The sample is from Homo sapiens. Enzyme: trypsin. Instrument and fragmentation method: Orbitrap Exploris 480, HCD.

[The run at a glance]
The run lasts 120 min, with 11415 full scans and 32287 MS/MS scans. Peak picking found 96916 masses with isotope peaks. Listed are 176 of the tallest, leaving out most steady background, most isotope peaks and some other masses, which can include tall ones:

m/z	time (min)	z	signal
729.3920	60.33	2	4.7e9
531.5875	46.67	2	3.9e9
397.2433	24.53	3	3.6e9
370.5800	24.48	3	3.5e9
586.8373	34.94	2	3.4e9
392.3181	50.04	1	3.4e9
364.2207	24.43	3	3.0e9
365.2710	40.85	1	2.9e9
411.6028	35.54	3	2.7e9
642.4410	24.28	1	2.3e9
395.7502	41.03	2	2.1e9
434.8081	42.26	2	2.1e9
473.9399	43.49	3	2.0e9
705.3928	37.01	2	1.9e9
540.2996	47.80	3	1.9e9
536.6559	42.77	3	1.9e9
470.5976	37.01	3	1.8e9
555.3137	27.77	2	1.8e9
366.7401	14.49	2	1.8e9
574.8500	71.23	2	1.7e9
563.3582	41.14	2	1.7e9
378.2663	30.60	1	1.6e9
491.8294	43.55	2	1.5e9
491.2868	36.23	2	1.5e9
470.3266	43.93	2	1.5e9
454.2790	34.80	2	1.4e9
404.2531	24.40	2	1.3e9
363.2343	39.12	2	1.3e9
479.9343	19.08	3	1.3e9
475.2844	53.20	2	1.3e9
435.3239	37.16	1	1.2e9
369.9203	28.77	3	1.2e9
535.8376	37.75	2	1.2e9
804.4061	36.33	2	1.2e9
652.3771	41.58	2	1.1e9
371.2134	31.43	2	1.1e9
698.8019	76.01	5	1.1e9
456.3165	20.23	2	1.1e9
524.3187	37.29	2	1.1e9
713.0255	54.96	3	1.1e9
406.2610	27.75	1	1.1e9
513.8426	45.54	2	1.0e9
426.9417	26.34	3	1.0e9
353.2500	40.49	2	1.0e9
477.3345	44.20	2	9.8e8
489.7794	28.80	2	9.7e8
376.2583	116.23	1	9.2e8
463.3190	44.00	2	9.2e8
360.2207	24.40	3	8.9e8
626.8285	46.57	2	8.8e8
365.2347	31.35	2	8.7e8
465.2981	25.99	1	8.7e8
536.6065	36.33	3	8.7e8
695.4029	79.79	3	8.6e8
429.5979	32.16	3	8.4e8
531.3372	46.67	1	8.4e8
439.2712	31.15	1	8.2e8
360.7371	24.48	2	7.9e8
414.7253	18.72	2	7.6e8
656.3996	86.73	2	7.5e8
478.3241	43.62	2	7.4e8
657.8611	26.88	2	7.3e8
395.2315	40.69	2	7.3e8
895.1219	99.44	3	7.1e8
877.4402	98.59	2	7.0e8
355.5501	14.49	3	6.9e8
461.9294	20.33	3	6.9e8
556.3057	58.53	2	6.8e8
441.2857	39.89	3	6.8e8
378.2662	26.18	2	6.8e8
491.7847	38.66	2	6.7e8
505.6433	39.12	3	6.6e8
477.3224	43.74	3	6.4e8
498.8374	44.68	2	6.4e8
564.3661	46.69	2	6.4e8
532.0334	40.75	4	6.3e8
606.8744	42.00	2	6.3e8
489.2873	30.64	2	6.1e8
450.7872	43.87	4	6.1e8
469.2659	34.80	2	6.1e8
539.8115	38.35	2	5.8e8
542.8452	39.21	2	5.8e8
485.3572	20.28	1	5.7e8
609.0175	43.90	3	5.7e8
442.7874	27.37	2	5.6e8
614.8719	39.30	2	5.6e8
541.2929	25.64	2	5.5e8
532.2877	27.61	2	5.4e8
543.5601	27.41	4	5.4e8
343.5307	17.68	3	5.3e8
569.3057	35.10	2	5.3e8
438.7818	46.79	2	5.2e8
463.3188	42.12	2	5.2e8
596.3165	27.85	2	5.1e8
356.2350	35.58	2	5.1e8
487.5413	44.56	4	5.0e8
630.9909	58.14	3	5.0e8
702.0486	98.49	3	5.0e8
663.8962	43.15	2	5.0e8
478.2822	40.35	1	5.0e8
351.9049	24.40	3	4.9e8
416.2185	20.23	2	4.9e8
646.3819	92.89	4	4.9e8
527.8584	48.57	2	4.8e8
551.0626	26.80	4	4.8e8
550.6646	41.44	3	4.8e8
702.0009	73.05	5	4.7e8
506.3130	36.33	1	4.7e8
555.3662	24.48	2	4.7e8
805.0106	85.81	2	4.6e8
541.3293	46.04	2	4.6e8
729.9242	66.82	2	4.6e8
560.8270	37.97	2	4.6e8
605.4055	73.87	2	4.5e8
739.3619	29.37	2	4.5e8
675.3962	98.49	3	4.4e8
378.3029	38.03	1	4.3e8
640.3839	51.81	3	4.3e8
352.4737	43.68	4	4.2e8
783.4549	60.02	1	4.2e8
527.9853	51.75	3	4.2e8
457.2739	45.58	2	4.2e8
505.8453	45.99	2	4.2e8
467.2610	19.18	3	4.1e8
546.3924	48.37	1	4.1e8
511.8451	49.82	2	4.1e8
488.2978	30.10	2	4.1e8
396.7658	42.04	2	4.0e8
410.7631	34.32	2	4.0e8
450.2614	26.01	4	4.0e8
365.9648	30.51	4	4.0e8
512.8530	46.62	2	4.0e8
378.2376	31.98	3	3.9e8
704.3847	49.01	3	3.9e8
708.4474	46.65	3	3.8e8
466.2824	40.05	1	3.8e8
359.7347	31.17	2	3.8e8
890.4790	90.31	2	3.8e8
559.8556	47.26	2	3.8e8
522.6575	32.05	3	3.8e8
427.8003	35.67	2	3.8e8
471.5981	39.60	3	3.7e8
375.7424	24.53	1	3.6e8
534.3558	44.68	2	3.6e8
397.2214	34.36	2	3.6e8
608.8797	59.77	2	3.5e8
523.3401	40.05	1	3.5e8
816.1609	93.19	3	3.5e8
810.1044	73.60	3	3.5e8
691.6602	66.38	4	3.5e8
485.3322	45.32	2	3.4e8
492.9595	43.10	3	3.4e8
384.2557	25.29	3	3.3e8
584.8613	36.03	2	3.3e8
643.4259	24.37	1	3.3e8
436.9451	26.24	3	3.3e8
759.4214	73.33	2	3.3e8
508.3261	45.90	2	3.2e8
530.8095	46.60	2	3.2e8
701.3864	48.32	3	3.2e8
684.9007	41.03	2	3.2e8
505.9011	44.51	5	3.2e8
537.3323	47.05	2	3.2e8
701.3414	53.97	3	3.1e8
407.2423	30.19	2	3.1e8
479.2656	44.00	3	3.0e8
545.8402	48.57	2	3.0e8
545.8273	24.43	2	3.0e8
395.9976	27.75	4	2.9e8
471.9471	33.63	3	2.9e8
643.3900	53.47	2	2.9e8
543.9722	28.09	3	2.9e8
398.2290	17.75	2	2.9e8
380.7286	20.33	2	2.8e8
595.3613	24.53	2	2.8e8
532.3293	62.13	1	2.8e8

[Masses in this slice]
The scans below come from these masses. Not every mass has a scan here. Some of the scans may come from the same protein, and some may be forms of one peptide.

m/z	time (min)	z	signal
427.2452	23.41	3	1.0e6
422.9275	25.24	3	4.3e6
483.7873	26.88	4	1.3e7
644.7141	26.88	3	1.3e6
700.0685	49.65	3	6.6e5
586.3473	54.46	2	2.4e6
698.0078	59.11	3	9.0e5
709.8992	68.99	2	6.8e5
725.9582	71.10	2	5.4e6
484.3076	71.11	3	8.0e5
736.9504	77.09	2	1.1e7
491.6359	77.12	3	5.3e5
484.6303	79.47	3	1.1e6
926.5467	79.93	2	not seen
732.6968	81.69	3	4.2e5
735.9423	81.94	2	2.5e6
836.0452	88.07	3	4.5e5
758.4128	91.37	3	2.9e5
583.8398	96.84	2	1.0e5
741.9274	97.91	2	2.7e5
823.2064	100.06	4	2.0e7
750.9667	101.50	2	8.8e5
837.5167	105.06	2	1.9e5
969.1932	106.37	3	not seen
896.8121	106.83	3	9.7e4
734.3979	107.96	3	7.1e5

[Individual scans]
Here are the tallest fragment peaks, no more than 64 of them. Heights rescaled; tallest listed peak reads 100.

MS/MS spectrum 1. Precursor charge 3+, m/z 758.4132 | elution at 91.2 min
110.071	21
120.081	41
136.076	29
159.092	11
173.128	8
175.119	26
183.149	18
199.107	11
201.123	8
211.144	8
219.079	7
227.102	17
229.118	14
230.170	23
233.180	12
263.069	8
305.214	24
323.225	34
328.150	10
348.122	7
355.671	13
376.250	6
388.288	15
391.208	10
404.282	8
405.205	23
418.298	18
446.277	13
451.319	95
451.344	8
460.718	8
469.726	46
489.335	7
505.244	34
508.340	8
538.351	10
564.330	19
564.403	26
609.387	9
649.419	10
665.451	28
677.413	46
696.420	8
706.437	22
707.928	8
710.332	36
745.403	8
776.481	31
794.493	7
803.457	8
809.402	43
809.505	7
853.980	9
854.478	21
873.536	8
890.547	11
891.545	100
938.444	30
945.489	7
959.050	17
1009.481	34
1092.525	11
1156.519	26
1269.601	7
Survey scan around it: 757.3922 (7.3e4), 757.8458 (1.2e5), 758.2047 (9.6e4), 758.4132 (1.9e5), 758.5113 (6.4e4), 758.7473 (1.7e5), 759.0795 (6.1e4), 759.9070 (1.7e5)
Match: [TMTpro]-M[Oxidation]EEVEAM[Oxidation]LLPETLK[TMTpro]
Confidence in the match: very high
Close rivals: -
From: Alpha-1-antichymotrypsin (SERPINA3, P01011)
Marked peaks:
451.32,y1
564.40,y2
665.45,y3
794.49,y4
891.55,y5
446.28,y5++
710.33,b3
809.40,b4
938.44,b5
1009.48,b6
1156.52,b7
1269.60,b8
776.48,y4-H2O
873.54,y5-H2O
745.40,b4-CH4SO
945.49,b6-CH4SO
1092.53,b7-CH4SO
328.15,int. PET
348.12,int. EAM[Oxidation]
305.21,cleaved tag

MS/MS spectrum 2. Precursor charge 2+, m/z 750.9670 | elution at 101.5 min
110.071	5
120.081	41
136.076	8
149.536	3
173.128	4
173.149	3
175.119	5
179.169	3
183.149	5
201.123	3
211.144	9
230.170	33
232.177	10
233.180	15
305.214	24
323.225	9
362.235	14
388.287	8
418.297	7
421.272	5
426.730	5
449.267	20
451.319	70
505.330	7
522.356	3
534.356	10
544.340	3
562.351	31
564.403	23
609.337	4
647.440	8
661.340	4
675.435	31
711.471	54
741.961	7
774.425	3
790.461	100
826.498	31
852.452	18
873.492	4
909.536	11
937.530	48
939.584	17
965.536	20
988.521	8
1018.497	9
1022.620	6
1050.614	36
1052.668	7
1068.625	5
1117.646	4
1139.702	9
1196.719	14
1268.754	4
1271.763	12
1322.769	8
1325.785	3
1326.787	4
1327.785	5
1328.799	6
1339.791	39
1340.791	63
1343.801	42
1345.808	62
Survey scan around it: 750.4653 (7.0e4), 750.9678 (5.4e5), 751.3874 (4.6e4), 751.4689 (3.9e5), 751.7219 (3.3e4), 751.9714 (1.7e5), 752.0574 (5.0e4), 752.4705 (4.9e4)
Match: [TMTpro]-GSLLDFLK[TMTpro]
Confidence in the match: very high
Close rivals: -
From: Tyrosine-protein kinase Yes (YES1, P07947) (or a close relative)
Marked peaks:
451.32,y1
564.40,y2
711.47,y3
826.50,y4
939.58,y5
1052.67,y6
1139.70,y7
362.24,b1
449.27,b2
562.35,b3
675.44,b4
790.46,b5
937.53,b6
1050.61,b7
544.34,b3-H2O
421.27,a2
534.36,a3
647.44,a4
909.54,a6
1022.62,a7
741.96,parent-H2O++
173.13,int. SL-CO
201.12,int. SL
120.08,Imm-F
305.21,cleaved tag

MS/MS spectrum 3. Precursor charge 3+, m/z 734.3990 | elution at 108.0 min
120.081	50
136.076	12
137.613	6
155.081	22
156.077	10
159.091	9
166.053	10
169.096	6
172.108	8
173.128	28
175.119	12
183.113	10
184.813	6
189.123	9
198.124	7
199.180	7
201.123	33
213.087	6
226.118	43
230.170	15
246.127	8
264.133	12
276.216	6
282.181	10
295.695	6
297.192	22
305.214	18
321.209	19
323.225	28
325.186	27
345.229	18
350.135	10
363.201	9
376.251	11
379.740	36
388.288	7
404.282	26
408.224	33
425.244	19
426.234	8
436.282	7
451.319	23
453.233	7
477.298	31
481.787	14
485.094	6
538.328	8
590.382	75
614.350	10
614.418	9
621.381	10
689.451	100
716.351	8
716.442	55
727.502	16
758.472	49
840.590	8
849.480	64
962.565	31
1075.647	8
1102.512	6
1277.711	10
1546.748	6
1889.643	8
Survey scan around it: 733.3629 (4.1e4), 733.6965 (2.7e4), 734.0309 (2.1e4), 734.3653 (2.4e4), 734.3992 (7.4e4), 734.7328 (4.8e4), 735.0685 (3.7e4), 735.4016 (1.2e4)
Match: [TMTpro]-ATLVC[Carbamidomethyl]LISDFYPGAVTVA
Confidence in the match: very high
Close rivals: -
From: Immunoglobulin lambda-1 light chain (P0DOX8) (or a close relative)
Marked peaks:
189.12,y2
614.35,y7
376.25,b1
477.30,b2
590.38,b3
689.45,b4
849.48,b5
962.57,b6
1075.65,b7
1277.71,b9
226.12,int. PGA
325.19,int. PGAV
350.14,int. SDF
426.23,int. PGAVT
120.08,Imm-F
136.08,Imm-Y
305.21,cleaved tag

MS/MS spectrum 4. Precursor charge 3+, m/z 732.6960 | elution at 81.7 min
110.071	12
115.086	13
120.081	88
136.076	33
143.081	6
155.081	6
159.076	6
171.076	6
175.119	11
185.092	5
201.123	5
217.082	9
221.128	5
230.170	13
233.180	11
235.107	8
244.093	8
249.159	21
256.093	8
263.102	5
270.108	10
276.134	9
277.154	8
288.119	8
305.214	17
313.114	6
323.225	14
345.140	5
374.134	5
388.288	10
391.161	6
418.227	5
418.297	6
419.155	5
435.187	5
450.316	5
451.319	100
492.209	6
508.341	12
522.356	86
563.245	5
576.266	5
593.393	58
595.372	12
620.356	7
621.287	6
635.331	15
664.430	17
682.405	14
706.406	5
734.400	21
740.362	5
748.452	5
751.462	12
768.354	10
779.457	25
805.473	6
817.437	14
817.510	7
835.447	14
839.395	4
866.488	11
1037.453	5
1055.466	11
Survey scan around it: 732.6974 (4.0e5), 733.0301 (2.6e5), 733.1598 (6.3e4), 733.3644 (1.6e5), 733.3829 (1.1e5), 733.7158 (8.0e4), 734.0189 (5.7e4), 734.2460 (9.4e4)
Match: LYGSEAFATDFQDSAAAK[TMTpro]
Confidence in the match: very high
Close rivals: -
From: Alpha-1-antichymotrypsin (SERPINA3, P01011)
Marked peaks:
451.32,y1
522.36,y2
593.39,y3
664.43,y4
751.46,y5
866.49,y6
277.15,b2
621.29,b6
768.35,b7
839.40,b8
1055.47,b10
1037.45,b10-H2O
249.16,a2
740.36,a7
115.09,int. AA-CO
143.08,int. AA
159.08,int. SA
217.08,int. SE
235.11,int. DF-CO
244.09,int. QD
263.10,int. DF
270.11,int. SEA-H2O
276.13,int. FQ
288.12,int. SEA
345.14,int. GSEA
391.16,int. DFQ
435.19,int. SEAF
492.21,int. TDFQ
120.08,Imm-F
136.08,Imm-Y
305.21,cleaved tag

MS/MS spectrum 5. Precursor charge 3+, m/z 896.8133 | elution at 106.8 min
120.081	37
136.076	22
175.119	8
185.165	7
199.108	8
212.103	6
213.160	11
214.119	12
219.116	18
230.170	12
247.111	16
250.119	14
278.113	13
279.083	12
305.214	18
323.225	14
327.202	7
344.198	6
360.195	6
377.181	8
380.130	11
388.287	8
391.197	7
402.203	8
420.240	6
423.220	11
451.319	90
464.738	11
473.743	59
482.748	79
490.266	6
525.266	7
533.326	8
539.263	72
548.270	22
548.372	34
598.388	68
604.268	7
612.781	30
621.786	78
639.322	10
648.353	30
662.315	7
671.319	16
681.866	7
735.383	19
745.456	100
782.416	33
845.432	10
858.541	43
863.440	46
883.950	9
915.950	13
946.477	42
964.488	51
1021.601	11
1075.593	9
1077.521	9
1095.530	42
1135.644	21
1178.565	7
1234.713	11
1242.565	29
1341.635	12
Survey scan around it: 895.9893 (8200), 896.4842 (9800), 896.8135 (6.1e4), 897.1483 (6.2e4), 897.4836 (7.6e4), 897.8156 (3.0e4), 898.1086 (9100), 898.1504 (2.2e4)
Match: [TMTpro]-DLDSQTMM[Oxidation]VLVNYIFFK[TMTpro]
Confidence in the match: very high
Close rivals: -
From: Alpha-1-antichymotrypsin (SERPINA3, P01011)
Marked peaks:
451.32,y1
598.39,y2
745.46,y3
858.54,y4
1021.60,y5
1135.64,y6
1234.71,y7
420.24,b1
533.33,b2
648.35,b3
735.38,b4
863.44,b5
964.49,b6
1095.53,b7
1242.57,b8
1341.64,b9
845.43,b5-H2O
946.48,b6-H2O
1077.52,b7-H2O
1178.57,b8-CH4SO
185.17,int. VL-CO
213.16,int. VL
214.12,int. VN
219.12,int. M[Oxidation]V-CO
247.11,int. M[Oxidation]V
250.12,int. NY-CO
278.11,int. NY
279.08,int. MM[Oxidation]
327.20,int. LVN
360.20,int. M[Oxidation]VL
377.18,int. VNY
380.13,int. TMM[Oxidation]
391.20,int. NYI
490.27,int. LVNY
120.08,Imm-F
136.08,Imm-Y
305.21,cleaved tag

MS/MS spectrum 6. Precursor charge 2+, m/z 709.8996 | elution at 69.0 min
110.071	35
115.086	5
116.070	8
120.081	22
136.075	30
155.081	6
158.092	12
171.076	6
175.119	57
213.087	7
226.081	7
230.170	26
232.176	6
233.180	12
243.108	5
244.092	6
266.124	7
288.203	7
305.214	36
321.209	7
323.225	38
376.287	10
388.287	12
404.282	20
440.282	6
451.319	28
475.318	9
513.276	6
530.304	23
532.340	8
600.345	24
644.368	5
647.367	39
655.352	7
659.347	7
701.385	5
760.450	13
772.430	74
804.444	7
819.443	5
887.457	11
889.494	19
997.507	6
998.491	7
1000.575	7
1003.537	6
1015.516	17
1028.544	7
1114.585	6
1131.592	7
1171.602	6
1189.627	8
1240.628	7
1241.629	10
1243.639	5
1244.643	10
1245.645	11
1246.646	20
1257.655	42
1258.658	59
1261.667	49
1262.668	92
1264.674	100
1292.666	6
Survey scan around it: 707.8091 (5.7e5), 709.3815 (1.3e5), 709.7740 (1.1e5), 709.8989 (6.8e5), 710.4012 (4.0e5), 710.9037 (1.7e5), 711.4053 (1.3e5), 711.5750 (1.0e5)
Match: [TMTpro]-VQDLENQLR
Confidence in the match: very high
Close rivals: -
From: PTB domain-containing engulfment adapter protein 1 (GULP1, Q9UBP9)
Marked peaks:
175.12,y1
288.20,y2
530.30,y4
659.35,y5
772.43,y6
887.46,y7
1015.52,y8
404.28,b1
532.34,b2
647.37,b3
760.45,b4
889.49,b5
1003.54,b6
1131.59,b7
158.09,y1-NH3
513.28,y4-NH3
997.51,y8-H2O
998.49,y8-NH3
376.29,a1
701.39,parent-NH3++
305.21,cleaved tag

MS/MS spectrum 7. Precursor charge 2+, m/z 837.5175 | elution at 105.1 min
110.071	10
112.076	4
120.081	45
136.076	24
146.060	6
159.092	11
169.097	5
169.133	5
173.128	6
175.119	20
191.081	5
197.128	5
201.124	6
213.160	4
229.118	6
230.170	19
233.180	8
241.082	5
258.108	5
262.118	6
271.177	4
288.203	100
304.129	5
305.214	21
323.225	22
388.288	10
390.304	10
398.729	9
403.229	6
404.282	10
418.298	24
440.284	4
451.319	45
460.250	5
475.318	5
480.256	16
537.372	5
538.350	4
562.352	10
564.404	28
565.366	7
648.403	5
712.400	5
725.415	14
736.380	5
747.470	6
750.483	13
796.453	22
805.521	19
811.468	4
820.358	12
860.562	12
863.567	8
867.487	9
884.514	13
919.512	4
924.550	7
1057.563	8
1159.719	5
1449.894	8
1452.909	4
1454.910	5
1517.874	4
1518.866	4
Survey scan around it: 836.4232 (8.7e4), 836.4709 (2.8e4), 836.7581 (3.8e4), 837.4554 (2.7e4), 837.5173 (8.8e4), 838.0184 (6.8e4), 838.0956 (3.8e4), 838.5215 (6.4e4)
Match: [TMTpro]-LFM[Oxidation]VLWLK[TMTpro]
Confidence in the match: very high
Close rivals: -
From: Chloride intracellular channel protein 1 (CLIC1, O00299)
Marked peaks:
451.32,y1
564.40,y2
750.48,y3
863.57,y4
418.30,b1
565.37,b2
712.40,b3
811.47,b4
924.55,b5
648.40,b3-CH4SO
747.47,b4-CH4SO
1159.72,b7-CH4SO
390.30,a1
537.37,a2
805.52,parent-CH4SO++
120.08,Imm-F
159.09,Imm-W
305.21,cleaved tag

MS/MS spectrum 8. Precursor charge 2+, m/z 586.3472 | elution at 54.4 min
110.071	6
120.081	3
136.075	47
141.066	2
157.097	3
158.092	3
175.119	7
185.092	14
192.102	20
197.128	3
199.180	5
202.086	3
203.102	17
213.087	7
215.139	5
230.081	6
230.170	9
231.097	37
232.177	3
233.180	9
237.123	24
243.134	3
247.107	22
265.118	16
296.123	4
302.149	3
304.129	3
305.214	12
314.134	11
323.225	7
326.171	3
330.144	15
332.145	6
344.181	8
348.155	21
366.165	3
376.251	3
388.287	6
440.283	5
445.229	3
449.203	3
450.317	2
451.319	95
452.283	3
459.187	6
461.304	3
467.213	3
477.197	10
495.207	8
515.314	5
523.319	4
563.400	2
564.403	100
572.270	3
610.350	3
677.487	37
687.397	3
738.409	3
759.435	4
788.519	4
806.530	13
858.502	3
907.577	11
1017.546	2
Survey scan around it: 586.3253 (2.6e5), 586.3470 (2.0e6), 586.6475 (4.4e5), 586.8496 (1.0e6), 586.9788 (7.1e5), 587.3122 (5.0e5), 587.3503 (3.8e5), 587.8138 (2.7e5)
Match: YTTEIIK[TMTpro]
Confidence in the match: very high
Close rivals: -
From: Complement C1r subcomponent (C1R, P00736)
Marked peaks:
451.32,y1
564.40,y2
677.49,y3
806.53,y4
907.58,y5
265.12,b2
366.17,b3
495.21,b4
788.52,y4-H2O
247.11,b2-H2O
348.16,b3-H2O
477.20,b4-H2O
237.12,a2
467.21,a4
185.09,int. TT-H2O
203.10,int. TT
213.09,int. TE-H2O
215.14,int. EI-CO
231.10,int. TE
243.13,int. EI
314.13,int. TTE-H2O
326.17,int. TEI-H2O
332.15,int. TTE
344.18,int. TEI
445.23,int. TTEI
136.08,Imm-Y
305.21,cleaved tag

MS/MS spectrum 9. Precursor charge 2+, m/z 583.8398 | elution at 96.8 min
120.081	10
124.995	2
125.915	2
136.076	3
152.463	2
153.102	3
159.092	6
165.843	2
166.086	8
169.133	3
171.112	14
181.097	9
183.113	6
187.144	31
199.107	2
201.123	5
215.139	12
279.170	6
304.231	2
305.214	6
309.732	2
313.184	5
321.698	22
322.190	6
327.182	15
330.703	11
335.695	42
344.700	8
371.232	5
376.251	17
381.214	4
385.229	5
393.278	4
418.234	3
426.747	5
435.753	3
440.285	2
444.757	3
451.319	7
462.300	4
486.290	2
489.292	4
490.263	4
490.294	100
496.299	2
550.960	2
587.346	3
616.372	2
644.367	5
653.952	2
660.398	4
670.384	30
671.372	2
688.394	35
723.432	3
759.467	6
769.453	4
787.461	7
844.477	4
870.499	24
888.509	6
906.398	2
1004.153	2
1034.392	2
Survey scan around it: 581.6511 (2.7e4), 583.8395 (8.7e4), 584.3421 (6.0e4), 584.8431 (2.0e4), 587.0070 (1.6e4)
Match: [TMTpro]-ANPTVTLF
Confidence in the match: very high
Close rivals: -
From: Immunoglobulin lambda-1 light chain (P0DOX8) (or a close relative)
Marked peaks:
166.09,y1
279.17,y2
376.25,b1
490.29,b2
587.35,b3
688.39,b4
787.46,b5
888.51,b6
670.38,b4-H2O
671.37,b4-NH3
769.45,b5-H2O
870.50,b6-H2O
462.30,a2
660.40,a4
759.47,a5
171.11,int. PT-CO
181.10,int. PT-H2O
183.11,int. TV-H2O
187.14,int. TL-CO
199.11,int. PT
201.12,int. TV
215.14,int. TL
120.08,Imm-F
305.21,cleaved tag

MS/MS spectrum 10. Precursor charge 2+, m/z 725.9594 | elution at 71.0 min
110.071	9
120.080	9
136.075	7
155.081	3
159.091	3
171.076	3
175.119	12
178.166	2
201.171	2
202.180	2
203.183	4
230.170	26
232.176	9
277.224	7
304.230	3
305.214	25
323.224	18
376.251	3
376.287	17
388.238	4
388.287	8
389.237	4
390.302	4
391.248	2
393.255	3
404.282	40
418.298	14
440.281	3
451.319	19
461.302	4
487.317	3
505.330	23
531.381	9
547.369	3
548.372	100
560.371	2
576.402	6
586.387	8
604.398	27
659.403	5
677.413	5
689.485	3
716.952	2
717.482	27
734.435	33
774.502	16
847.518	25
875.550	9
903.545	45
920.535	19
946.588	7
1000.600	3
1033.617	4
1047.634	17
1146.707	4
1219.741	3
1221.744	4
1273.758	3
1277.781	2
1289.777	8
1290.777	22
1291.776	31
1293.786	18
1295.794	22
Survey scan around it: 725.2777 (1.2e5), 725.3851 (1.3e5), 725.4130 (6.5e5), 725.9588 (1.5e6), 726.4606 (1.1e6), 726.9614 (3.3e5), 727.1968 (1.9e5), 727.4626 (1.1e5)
Match: [TMTpro]-VTVLGQ[Deamidated]PK[TMTpro]
Confidence in the match: very high
Close rivals: -
From: Immunoglobulin lambda-1 light chain (P0DOX8) (or a close relative)
Marked peaks:
451.32,y1
548.37,y2
677.41,y3
734.44,y4
847.52,y5
946.59,y6
1047.63,y7
404.28,b1
505.33,b2
604.40,b3
717.48,b4
774.50,b5
903.55,b6
1000.60,b7
659.40,y3-H2O
487.32,b2-H2O
586.39,b3-H2O
376.29,a1
576.40,a3
689.49,a4
875.55,a6
716.95,parent-H2O++
305.21,cleaved tag

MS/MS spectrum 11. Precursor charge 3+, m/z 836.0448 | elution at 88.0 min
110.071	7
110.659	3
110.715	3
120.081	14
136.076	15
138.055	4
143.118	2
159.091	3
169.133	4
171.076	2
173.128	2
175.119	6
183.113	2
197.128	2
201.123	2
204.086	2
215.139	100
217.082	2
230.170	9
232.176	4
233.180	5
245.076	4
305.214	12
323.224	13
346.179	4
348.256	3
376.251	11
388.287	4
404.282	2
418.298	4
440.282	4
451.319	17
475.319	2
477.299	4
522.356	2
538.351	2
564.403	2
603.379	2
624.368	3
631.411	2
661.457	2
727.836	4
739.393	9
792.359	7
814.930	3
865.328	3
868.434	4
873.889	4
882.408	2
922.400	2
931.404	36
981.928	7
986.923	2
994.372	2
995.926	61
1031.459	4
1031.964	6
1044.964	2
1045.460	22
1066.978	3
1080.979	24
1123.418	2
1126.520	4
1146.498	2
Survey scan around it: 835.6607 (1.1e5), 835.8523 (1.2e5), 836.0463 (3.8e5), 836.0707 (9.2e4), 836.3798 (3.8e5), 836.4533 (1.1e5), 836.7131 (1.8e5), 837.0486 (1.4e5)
Match: [TMTpro]-ATFDEEEGRDEYDEVAMPV
Confidence in the match: very high
Close rivals: -
From: Band 3 anion transport protein (SLC4A1, P02730)
Marked peaks:
215.14,y2
346.18,y3
376.25,b1
477.30,b2
624.37,b3
739.39,b4
868.43,b5
1126.52,b7
727.84,b10++
792.36,b11++
873.89,b12++
931.40,b13++
995.93,b14++
1045.46,b15++
1080.98,b16++
1146.50,b17++
197.13,y2-H2O
922.40,b13-H2O++
986.92,b14-H2O++
348.26,a1
217.08,int. DE-CO
245.08,int. DE
120.08,Imm-F
136.08,Imm-Y
305.21,cleaved tag

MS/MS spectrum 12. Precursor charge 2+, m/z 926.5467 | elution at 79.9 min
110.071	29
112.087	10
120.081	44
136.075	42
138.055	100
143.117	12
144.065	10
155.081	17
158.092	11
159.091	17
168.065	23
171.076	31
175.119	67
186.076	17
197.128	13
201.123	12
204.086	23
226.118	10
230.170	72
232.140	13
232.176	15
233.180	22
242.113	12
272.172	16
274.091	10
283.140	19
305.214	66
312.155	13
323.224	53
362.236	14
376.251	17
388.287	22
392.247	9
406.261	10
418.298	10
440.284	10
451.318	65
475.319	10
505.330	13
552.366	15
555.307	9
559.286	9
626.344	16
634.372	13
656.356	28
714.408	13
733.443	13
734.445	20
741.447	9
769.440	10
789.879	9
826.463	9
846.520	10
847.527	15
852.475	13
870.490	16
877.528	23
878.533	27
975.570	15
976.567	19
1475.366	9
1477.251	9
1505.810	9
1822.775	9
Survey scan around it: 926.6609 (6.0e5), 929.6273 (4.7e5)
Match: [TMTpro]-TVEVLEPEVTK[TMTpro]
Confidence in the match: high
Close rivals: -
From: Cytoplasmic FMR1-interacting protein 1 (CYFIP1, Q7L576) (or a close relative)
Marked peaks:
451.32,y1
552.37,y2
877.53,y5
406.26,b1
505.33,b2
634.37,b3
733.44,b4
846.52,b5
975.57,b6
305.21,cleaved tag

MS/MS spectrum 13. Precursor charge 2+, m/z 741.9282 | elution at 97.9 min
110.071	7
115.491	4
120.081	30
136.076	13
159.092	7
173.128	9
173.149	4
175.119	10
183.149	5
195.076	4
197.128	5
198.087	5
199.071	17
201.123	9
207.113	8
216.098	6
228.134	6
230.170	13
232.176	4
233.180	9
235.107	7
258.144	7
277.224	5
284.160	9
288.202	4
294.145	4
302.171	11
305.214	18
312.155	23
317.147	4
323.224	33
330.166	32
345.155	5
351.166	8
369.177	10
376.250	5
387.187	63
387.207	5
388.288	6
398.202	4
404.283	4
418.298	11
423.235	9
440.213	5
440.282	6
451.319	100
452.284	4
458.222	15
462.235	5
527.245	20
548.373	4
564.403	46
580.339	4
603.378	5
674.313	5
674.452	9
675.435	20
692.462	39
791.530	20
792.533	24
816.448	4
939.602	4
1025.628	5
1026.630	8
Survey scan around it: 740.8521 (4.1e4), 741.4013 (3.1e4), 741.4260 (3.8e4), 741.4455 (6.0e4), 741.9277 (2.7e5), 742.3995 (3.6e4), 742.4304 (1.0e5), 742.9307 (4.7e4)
Match: [Acetyl]-SSLGASFVQIK[TMTpro]
Confidence in the match: high
Close rivals: -
From: Mitogen-activated protein kinase kinase kinase 20 (MAP3K20, Q9NYL2)
Marked peaks:
451.32,y1
564.40,y2
692.46,y3
791.53,y4
1025.63,y6
330.17,b3
387.19,b4
458.22,b5
674.45,y3-H2O
675.44,y3-NH3
199.07,b2-H2O
312.16,b3-H2O
369.18,b4-H2O
440.21,b5-H2O
527.25,b6-H2O
674.31,b7-H2O
302.17,a3
173.13,int. SL-CO
198.09,int. GAS-H2O
201.12,int. SL
207.11,int. SF-CO
216.10,int. GAS
228.13,int. VQ
235.11,int. SF
258.14,int. SLG
462.24,int. SFVQ
120.08,Imm-F
305.21,cleaved tag

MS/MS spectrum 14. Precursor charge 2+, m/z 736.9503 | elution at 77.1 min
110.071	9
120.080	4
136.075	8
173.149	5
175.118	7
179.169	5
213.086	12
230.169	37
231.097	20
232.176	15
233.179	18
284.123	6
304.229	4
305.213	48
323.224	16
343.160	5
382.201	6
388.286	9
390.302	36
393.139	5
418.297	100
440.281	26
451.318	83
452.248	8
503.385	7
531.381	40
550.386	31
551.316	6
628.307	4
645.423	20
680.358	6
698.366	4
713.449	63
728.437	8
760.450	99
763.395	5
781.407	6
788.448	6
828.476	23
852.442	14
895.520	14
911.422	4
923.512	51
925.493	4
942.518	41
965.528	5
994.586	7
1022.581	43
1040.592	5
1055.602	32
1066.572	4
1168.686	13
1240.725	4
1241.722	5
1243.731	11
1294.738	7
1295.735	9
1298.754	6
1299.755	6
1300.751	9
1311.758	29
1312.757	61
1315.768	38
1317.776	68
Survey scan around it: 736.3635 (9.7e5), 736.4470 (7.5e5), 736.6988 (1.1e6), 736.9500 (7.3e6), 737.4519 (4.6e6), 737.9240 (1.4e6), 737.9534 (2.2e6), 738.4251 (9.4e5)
Match: [TMTpro]-LINDYVK[TMTpro]
Confidence in the match: very high
Close rivals: -
From: Alpha-1-antichymotrypsin (SERPINA3, P01011)
Marked peaks:
451.32,y1
550.39,y2
713.45,y3
828.48,y4
942.52,y5
1055.60,y6
418.30,b1
531.38,b2
645.42,b3
760.45,b4
923.51,b5
1022.58,b6
925.49,y5-NH3
390.30,a1
503.39,a2
895.52,a5
994.59,a6
728.44,parent-NH3++
343.16,int. IND
393.14,int. NDY
136.08,Imm-Y
305.21,cleaved tag

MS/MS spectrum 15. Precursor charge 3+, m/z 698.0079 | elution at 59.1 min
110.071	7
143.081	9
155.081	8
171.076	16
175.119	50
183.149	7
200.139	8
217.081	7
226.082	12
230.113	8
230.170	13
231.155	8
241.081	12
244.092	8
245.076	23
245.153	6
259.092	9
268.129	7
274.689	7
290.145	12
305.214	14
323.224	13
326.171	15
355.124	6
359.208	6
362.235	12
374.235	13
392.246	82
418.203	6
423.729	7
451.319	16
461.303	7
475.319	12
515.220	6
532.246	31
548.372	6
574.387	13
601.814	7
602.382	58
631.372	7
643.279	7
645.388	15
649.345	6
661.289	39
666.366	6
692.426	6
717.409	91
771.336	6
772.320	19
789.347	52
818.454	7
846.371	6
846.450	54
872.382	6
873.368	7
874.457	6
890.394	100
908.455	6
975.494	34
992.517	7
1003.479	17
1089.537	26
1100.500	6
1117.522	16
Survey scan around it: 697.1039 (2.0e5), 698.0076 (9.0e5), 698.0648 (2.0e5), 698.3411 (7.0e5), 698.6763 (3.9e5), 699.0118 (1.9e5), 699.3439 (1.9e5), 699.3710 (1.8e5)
Match: [TMTpro]-SPLDEENLTQENQDR
Confidence in the match: very high
Close rivals: -
From: Alpha-1-antichymotrypsin (SERPINA3, P01011)
Marked peaks:
175.12,y1
290.15,y2
418.20,y3
532.25,y4
661.29,y5
789.35,y6
890.39,y7
1003.48,y8
1117.52,y9
392.25,b1
602.38,b3
717.41,b4
846.45,b5
975.49,b6
1089.54,b7
515.22,y4-NH3
643.28,y5-H2O
771.34,y6-H2O
772.32,y6-NH3
872.38,y7-H2O
873.37,y7-NH3
1100.50,y9-NH3
461.30,a2
574.39,a3
818.45,a5
217.08,int. DE-CO
226.08,int. EN-H2O
230.11,int. TQ
241.08,int. EE-H2O
244.09,int. EN
245.08,int. DE
259.09,int. EE
326.17,int. PLD
305.21,cleaved tag

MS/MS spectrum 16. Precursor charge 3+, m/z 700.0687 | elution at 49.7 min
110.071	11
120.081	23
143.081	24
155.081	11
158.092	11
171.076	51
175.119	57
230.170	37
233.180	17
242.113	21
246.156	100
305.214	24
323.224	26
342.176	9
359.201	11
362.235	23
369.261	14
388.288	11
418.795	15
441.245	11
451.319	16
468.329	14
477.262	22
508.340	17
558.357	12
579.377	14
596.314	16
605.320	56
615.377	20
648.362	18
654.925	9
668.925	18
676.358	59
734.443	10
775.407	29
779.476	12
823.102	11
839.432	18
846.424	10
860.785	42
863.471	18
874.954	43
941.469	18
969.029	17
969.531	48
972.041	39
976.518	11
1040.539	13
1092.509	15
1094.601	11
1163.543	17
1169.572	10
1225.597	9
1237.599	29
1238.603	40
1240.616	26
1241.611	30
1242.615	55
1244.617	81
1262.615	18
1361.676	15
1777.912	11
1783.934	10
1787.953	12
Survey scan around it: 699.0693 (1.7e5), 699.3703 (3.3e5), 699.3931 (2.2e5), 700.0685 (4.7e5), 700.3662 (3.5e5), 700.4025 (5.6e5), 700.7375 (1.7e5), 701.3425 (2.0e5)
Match: [TMTpro]-K[TMTpro]VVATTQMQAADAR
Confidence in the match: very high
Close rivals: -
From: Aminopeptidase N (ANPEP, P15144)
Marked peaks:
175.12,y1
246.16,y2
1092.51,y10
1163.54,y11
1262.62,y12
1361.68,y13
369.26,b1++
418.80,b2++
468.33,b3++
668.93,b7++
734.44,b8++
158.09,y1-NH3
305.21,cleaved tag

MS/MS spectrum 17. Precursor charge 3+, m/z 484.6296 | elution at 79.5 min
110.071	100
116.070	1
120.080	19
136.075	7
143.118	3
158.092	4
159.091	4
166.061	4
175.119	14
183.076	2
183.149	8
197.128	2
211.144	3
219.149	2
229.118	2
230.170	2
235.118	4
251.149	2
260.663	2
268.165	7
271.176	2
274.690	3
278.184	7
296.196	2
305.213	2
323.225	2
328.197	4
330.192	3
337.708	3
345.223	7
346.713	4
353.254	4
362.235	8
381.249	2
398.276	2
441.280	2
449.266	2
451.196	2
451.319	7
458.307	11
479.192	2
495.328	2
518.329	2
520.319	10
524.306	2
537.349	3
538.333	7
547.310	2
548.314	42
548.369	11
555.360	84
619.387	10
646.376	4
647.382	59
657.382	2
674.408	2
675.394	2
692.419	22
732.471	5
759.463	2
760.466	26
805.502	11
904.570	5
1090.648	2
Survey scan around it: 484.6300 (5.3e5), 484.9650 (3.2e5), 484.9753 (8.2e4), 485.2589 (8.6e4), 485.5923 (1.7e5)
Match: [TMTpro]-GWVIHPLGLR
Confidence in the match: very high
Close rivals: -
From: Band 3 anion transport protein (SLC4A1, P02730)
Marked peaks:
175.12,y1
345.22,y3
458.31,y4
555.36,y5
278.18,y5++
692.42,y6
346.71,y6++
805.50,y7
904.57,y8
1090.65,y9
362.24,b1
548.31,b2
647.38,b3
760.47,b4
449.27,b5++
158.09,y1-NH3
271.18,y2-NH3
328.20,y3-NH3
441.28,y4-NH3
538.33,y5-NH3
675.39,y6-NH3
520.32,a2
619.39,a3
732.47,a4
183.15,int. PL-CO
211.14,int. PL
235.12,int. HP
251.15,int. IH
268.17,int. PLG
381.25,int. PLGL
110.07,Imm-H
159.09,Imm-W
305.21,cleaved tag

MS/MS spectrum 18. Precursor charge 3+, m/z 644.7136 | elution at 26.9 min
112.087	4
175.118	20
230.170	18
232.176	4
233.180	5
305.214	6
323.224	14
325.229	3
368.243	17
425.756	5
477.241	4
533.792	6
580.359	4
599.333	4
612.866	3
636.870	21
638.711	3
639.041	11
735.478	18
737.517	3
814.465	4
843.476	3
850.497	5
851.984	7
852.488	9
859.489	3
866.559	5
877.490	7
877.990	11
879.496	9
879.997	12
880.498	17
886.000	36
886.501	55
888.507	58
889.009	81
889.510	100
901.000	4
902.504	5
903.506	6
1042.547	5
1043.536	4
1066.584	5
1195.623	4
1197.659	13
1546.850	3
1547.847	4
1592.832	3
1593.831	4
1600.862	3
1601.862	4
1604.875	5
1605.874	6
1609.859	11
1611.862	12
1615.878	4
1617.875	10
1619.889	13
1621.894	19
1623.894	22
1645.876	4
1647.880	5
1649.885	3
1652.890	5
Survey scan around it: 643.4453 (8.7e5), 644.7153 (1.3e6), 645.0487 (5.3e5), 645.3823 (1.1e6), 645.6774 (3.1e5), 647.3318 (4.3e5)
Match: [TMTpro]-K[TMTpro]ESEDQK[TMTpro]R
Confidence in the match: very high
Close rivals: -
From: MICOS complex subunit MIC19 (CHCHD3, Q9NX63)
Marked peaks:
175.12,y1
735.48,y3
368.24,y3++
850.50,y4
425.76,y4++
1066.58,y6
533.79,y6++
1195.62,y7
737.52,b1
866.56,b2
1197.66,b5
599.33,b5++
638.71,parent-H2O+++
639.04,parent-NH3+++
112.09,Imm-R-NH3
305.21,cleaved tag

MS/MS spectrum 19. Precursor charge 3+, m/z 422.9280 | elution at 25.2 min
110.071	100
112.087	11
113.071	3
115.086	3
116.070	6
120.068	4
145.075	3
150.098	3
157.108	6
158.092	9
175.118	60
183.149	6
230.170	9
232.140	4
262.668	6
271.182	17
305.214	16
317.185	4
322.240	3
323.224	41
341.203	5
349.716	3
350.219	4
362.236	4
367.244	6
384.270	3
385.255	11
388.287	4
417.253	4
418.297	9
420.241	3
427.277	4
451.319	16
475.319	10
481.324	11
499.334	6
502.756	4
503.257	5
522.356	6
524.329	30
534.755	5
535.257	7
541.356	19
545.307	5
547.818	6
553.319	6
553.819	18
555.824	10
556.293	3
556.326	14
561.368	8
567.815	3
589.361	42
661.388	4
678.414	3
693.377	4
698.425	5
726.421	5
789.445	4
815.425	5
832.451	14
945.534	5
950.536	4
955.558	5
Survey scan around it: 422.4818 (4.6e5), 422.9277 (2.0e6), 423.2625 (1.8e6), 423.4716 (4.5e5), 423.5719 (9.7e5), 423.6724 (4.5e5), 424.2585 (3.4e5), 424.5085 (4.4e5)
Match: [TMTpro]-LGNHPIRR
Confidence in the match: very high
Close rivals: -
From: Complement C1r subcomponent (C1R, P00736)
Marked peaks:
175.12,y1
541.36,y4
271.18,y4++
678.41,y5
418.30,b1
475.32,b2
589.36,b3
726.42,b4
157.11,y1-H2O
158.09,y1-NH3
427.28,y3-NH3
524.33,y4-NH3
262.67,y4-NH3++
661.39,y5-NH3
832.45,y7-NH3
561.37,a3
698.43,a4
417.25,parent-NH3+++
367.24,int. PIR
110.07,Imm-H
112.09,Imm-R-NH3
305.21,cleaved tag

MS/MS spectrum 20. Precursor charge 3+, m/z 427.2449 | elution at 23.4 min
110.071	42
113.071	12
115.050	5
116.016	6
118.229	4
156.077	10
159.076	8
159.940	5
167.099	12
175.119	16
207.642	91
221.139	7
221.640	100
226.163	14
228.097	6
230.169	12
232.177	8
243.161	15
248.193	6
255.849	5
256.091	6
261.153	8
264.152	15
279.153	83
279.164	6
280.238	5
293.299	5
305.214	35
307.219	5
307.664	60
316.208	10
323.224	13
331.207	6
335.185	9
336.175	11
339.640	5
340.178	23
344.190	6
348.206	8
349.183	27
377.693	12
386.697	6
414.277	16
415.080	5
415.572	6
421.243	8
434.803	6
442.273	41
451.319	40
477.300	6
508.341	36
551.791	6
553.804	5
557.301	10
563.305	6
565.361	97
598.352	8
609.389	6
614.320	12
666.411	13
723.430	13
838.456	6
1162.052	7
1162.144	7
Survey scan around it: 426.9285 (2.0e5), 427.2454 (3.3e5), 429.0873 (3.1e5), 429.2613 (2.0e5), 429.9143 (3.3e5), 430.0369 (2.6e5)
Match: [TMTpro]-HN[Deamidated]GTGGK[TMTpro]
Confidence in the match: very high
Close rivals: -
From: Peptidyl-prolyl cis-trans isomerase A (PPIA, P62937) (or a close relative)
Marked peaks:
451.32,y1
226.16,y1++
508.34,y2
565.36,y3
666.41,y4
723.43,y5
838.46,y6
442.27,b1
221.64,b1++
557.30,b2
279.15,b2++
614.32,b3
307.66,b3++
386.70,b5++
349.18,b4-H2O++
377.69,b5-H2O++
414.28,a1
421.24,parent-H2O+++
115.05,int. GG
159.08,int. GT
110.07,Imm-H
305.21,cleaved tag

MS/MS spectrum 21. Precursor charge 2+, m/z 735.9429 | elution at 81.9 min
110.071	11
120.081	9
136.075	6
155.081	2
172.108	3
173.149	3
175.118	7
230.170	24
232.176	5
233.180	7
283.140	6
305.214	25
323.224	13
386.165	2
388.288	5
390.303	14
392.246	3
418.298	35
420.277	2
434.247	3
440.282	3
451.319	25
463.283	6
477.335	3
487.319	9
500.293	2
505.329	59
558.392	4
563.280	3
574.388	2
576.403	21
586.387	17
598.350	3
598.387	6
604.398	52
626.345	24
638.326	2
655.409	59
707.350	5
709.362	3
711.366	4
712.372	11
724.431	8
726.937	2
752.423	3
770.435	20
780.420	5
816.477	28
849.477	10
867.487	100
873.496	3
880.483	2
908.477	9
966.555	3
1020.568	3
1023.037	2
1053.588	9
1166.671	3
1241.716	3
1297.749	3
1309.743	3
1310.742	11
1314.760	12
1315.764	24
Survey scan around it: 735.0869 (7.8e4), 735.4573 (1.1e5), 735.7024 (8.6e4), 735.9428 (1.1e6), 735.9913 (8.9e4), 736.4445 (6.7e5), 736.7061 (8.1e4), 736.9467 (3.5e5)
Match: [TMTpro]-LSVPDGFK[TMTpro]
Confidence in the match: very high
Close rivals: -
From: Band 3 anion transport protein (SLC4A1, P02730)
Marked peaks:
451.32,y1
598.39,y2
655.41,y3
770.44,y4
867.49,y5
434.25,y5++
966.56,y6
1053.59,y7
418.30,b1
505.33,b2
604.40,b3
816.48,b5
873.50,b6
1020.57,b7
752.42,y4-H2O
849.48,y5-H2O
487.32,b2-H2O
586.39,b3-H2O
390.30,a1
477.34,a2
576.40,a3
726.94,parent-H2O++
120.08,Imm-F
305.21,cleaved tag

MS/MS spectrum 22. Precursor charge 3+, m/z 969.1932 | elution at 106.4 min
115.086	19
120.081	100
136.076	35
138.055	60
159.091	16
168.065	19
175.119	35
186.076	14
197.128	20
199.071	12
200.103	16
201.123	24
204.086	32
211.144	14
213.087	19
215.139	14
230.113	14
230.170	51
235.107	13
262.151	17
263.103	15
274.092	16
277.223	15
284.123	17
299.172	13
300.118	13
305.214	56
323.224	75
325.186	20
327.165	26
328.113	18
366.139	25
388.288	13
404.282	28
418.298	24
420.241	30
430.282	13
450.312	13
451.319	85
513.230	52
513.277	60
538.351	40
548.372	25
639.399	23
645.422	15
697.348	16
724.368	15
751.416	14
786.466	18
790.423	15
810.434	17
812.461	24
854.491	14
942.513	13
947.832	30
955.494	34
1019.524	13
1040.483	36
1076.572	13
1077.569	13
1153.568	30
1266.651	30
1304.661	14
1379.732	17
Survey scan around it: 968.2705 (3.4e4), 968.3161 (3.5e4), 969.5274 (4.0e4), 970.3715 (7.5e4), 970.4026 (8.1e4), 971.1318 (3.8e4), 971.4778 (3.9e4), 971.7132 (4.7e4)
Match: [TMTpro]-DYNLN[Deamidated]DILLQLGIEEAFTSK[TMTpro]
Confidence in the match: high
Close rivals: -
From: Alpha-1-antichymotrypsin (SERPINA3, P01011)
Marked peaks:
451.32,y1
538.35,y2
639.40,y3
786.47,y4
420.24,b1
697.35,b3
810.43,b4
1040.48,b6
1153.57,b7
1266.65,b8
1379.73,b9
299.17,int. QLG
120.08,Imm-F
136.08,Imm-Y
305.21,cleaved tag

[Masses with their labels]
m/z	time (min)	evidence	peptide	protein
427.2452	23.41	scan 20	[TMTpro]-HN[Deamidated]GTGGK[TMTpro]	PPIA (or a close relative)
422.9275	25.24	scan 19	[TMTpro]-LGNHPIRR	C1R
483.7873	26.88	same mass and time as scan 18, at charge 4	[TMTpro]-K[TMTpro]ESEDQK[TMTpro]R	CHCHD3
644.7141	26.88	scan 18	[TMTpro]-K[TMTpro]ESEDQK[TMTpro]R	CHCHD3
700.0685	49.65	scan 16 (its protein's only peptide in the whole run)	[TMTpro]-K[TMTpro]VVATTQMQAADAR	ANPEP (rests on one peptide)
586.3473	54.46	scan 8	YTTEIIK[TMTpro]	C1R
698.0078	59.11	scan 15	[TMTpro]-SPLDEENLTQENQDR	SERPINA3
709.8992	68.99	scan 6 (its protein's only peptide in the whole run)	[TMTpro]-VQDLENQLR	GULP1 (rests on one peptide)
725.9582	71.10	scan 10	[TMTpro]-VTVLGQ[Deamidated]PK[TMTpro]	Immunoglobulin lambda-1 light chain (P0DOX8) (or a close relative)
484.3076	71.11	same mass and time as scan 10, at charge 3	[TMTpro]-VTVLGQ[Deamidated]PK[TMTpro]	Immunoglobulin lambda-1 light chain (P0DOX8) (or a close relative)
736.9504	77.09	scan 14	[TMTpro]-LINDYVK[TMTpro]	SERPINA3
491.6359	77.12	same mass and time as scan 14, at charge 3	[TMTpro]-LINDYVK[TMTpro]	SERPINA3
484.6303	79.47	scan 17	[TMTpro]-GWVIHPLGLR	SLC4A1
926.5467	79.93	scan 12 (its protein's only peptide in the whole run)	[TMTpro]-TVEVLEPEVTK[TMTpro]	CYFIP1 (or a close relative) (rests on one peptide)
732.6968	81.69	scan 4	LYGSEAFATDFQDSAAAK[TMTpro]	SERPINA3
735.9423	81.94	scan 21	[TMTpro]-LSVPDGFK[TMTpro]	SLC4A1
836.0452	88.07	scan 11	[TMTpro]-ATFDEEEGRDEYDEVAMPV	SLC4A1
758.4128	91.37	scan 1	[TMTpro]-M[Oxidation]EEVEAM[Oxidation]LLPETLK[TMTpro]	SERPINA3
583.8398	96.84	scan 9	[TMTpro]-ANPTVTLF	Immunoglobulin lambda-1 light chain (P0DOX8) (or a close relative)
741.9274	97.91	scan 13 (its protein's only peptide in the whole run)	[Acetyl]-SSLGASFVQIK[TMTpro]	MAP3K20 (rests on one peptide)
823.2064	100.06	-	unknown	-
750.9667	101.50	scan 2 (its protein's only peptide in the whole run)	[TMTpro]-GSLLDFLK[TMTpro]	YES1 (or a close relative) (rests on one peptide)
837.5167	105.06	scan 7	[TMTpro]-LFM[Oxidation]VLWLK[TMTpro]	CLIC1
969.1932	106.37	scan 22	[TMTpro]-DYNLN[Deamidated]DILLQLGIEEAFTSK[TMTpro]	SERPINA3
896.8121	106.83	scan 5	[TMTpro]-DLDSQTMM[Oxidation]VLVNYIFFK[TMTpro]	SERPINA3
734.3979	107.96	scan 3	[TMTpro]-ATLVC[Carbamidomethyl]LISDFYPGAVTVA	Immunoglobulin lambda-1 light chain (P0DOX8) (or a close relative)

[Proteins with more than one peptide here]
- Scans 1, 4, 5, 14, 15 and 22: 6 peptides of Alpha-1-antichymotrypsin (SERPINA3, P01011). These scans cover residues 27-41, 160-177, 179-185, 198-214, 284-297 and 321-340 of its 423 residues.
- Scans 3, 9 and 10: 3 peptides of Immunoglobulin lambda-1 light chain (P0DOX8). These scans cover residues 107-122 and 134-151 of its 216 residues. Each could also come from a close relative.
- Scans 8 and 19: 2 peptides of Complement C1r subcomponent (C1R, P00736). These scans cover residues 302-308 and 532-539 of its 705 residues.
- Scans 11, 17 and 21: 3 peptides of Band 3 anion transport protein (SLC4A1, P02730). These scans cover residues 632-639, 647-656 and 893-911 of its 911 residues.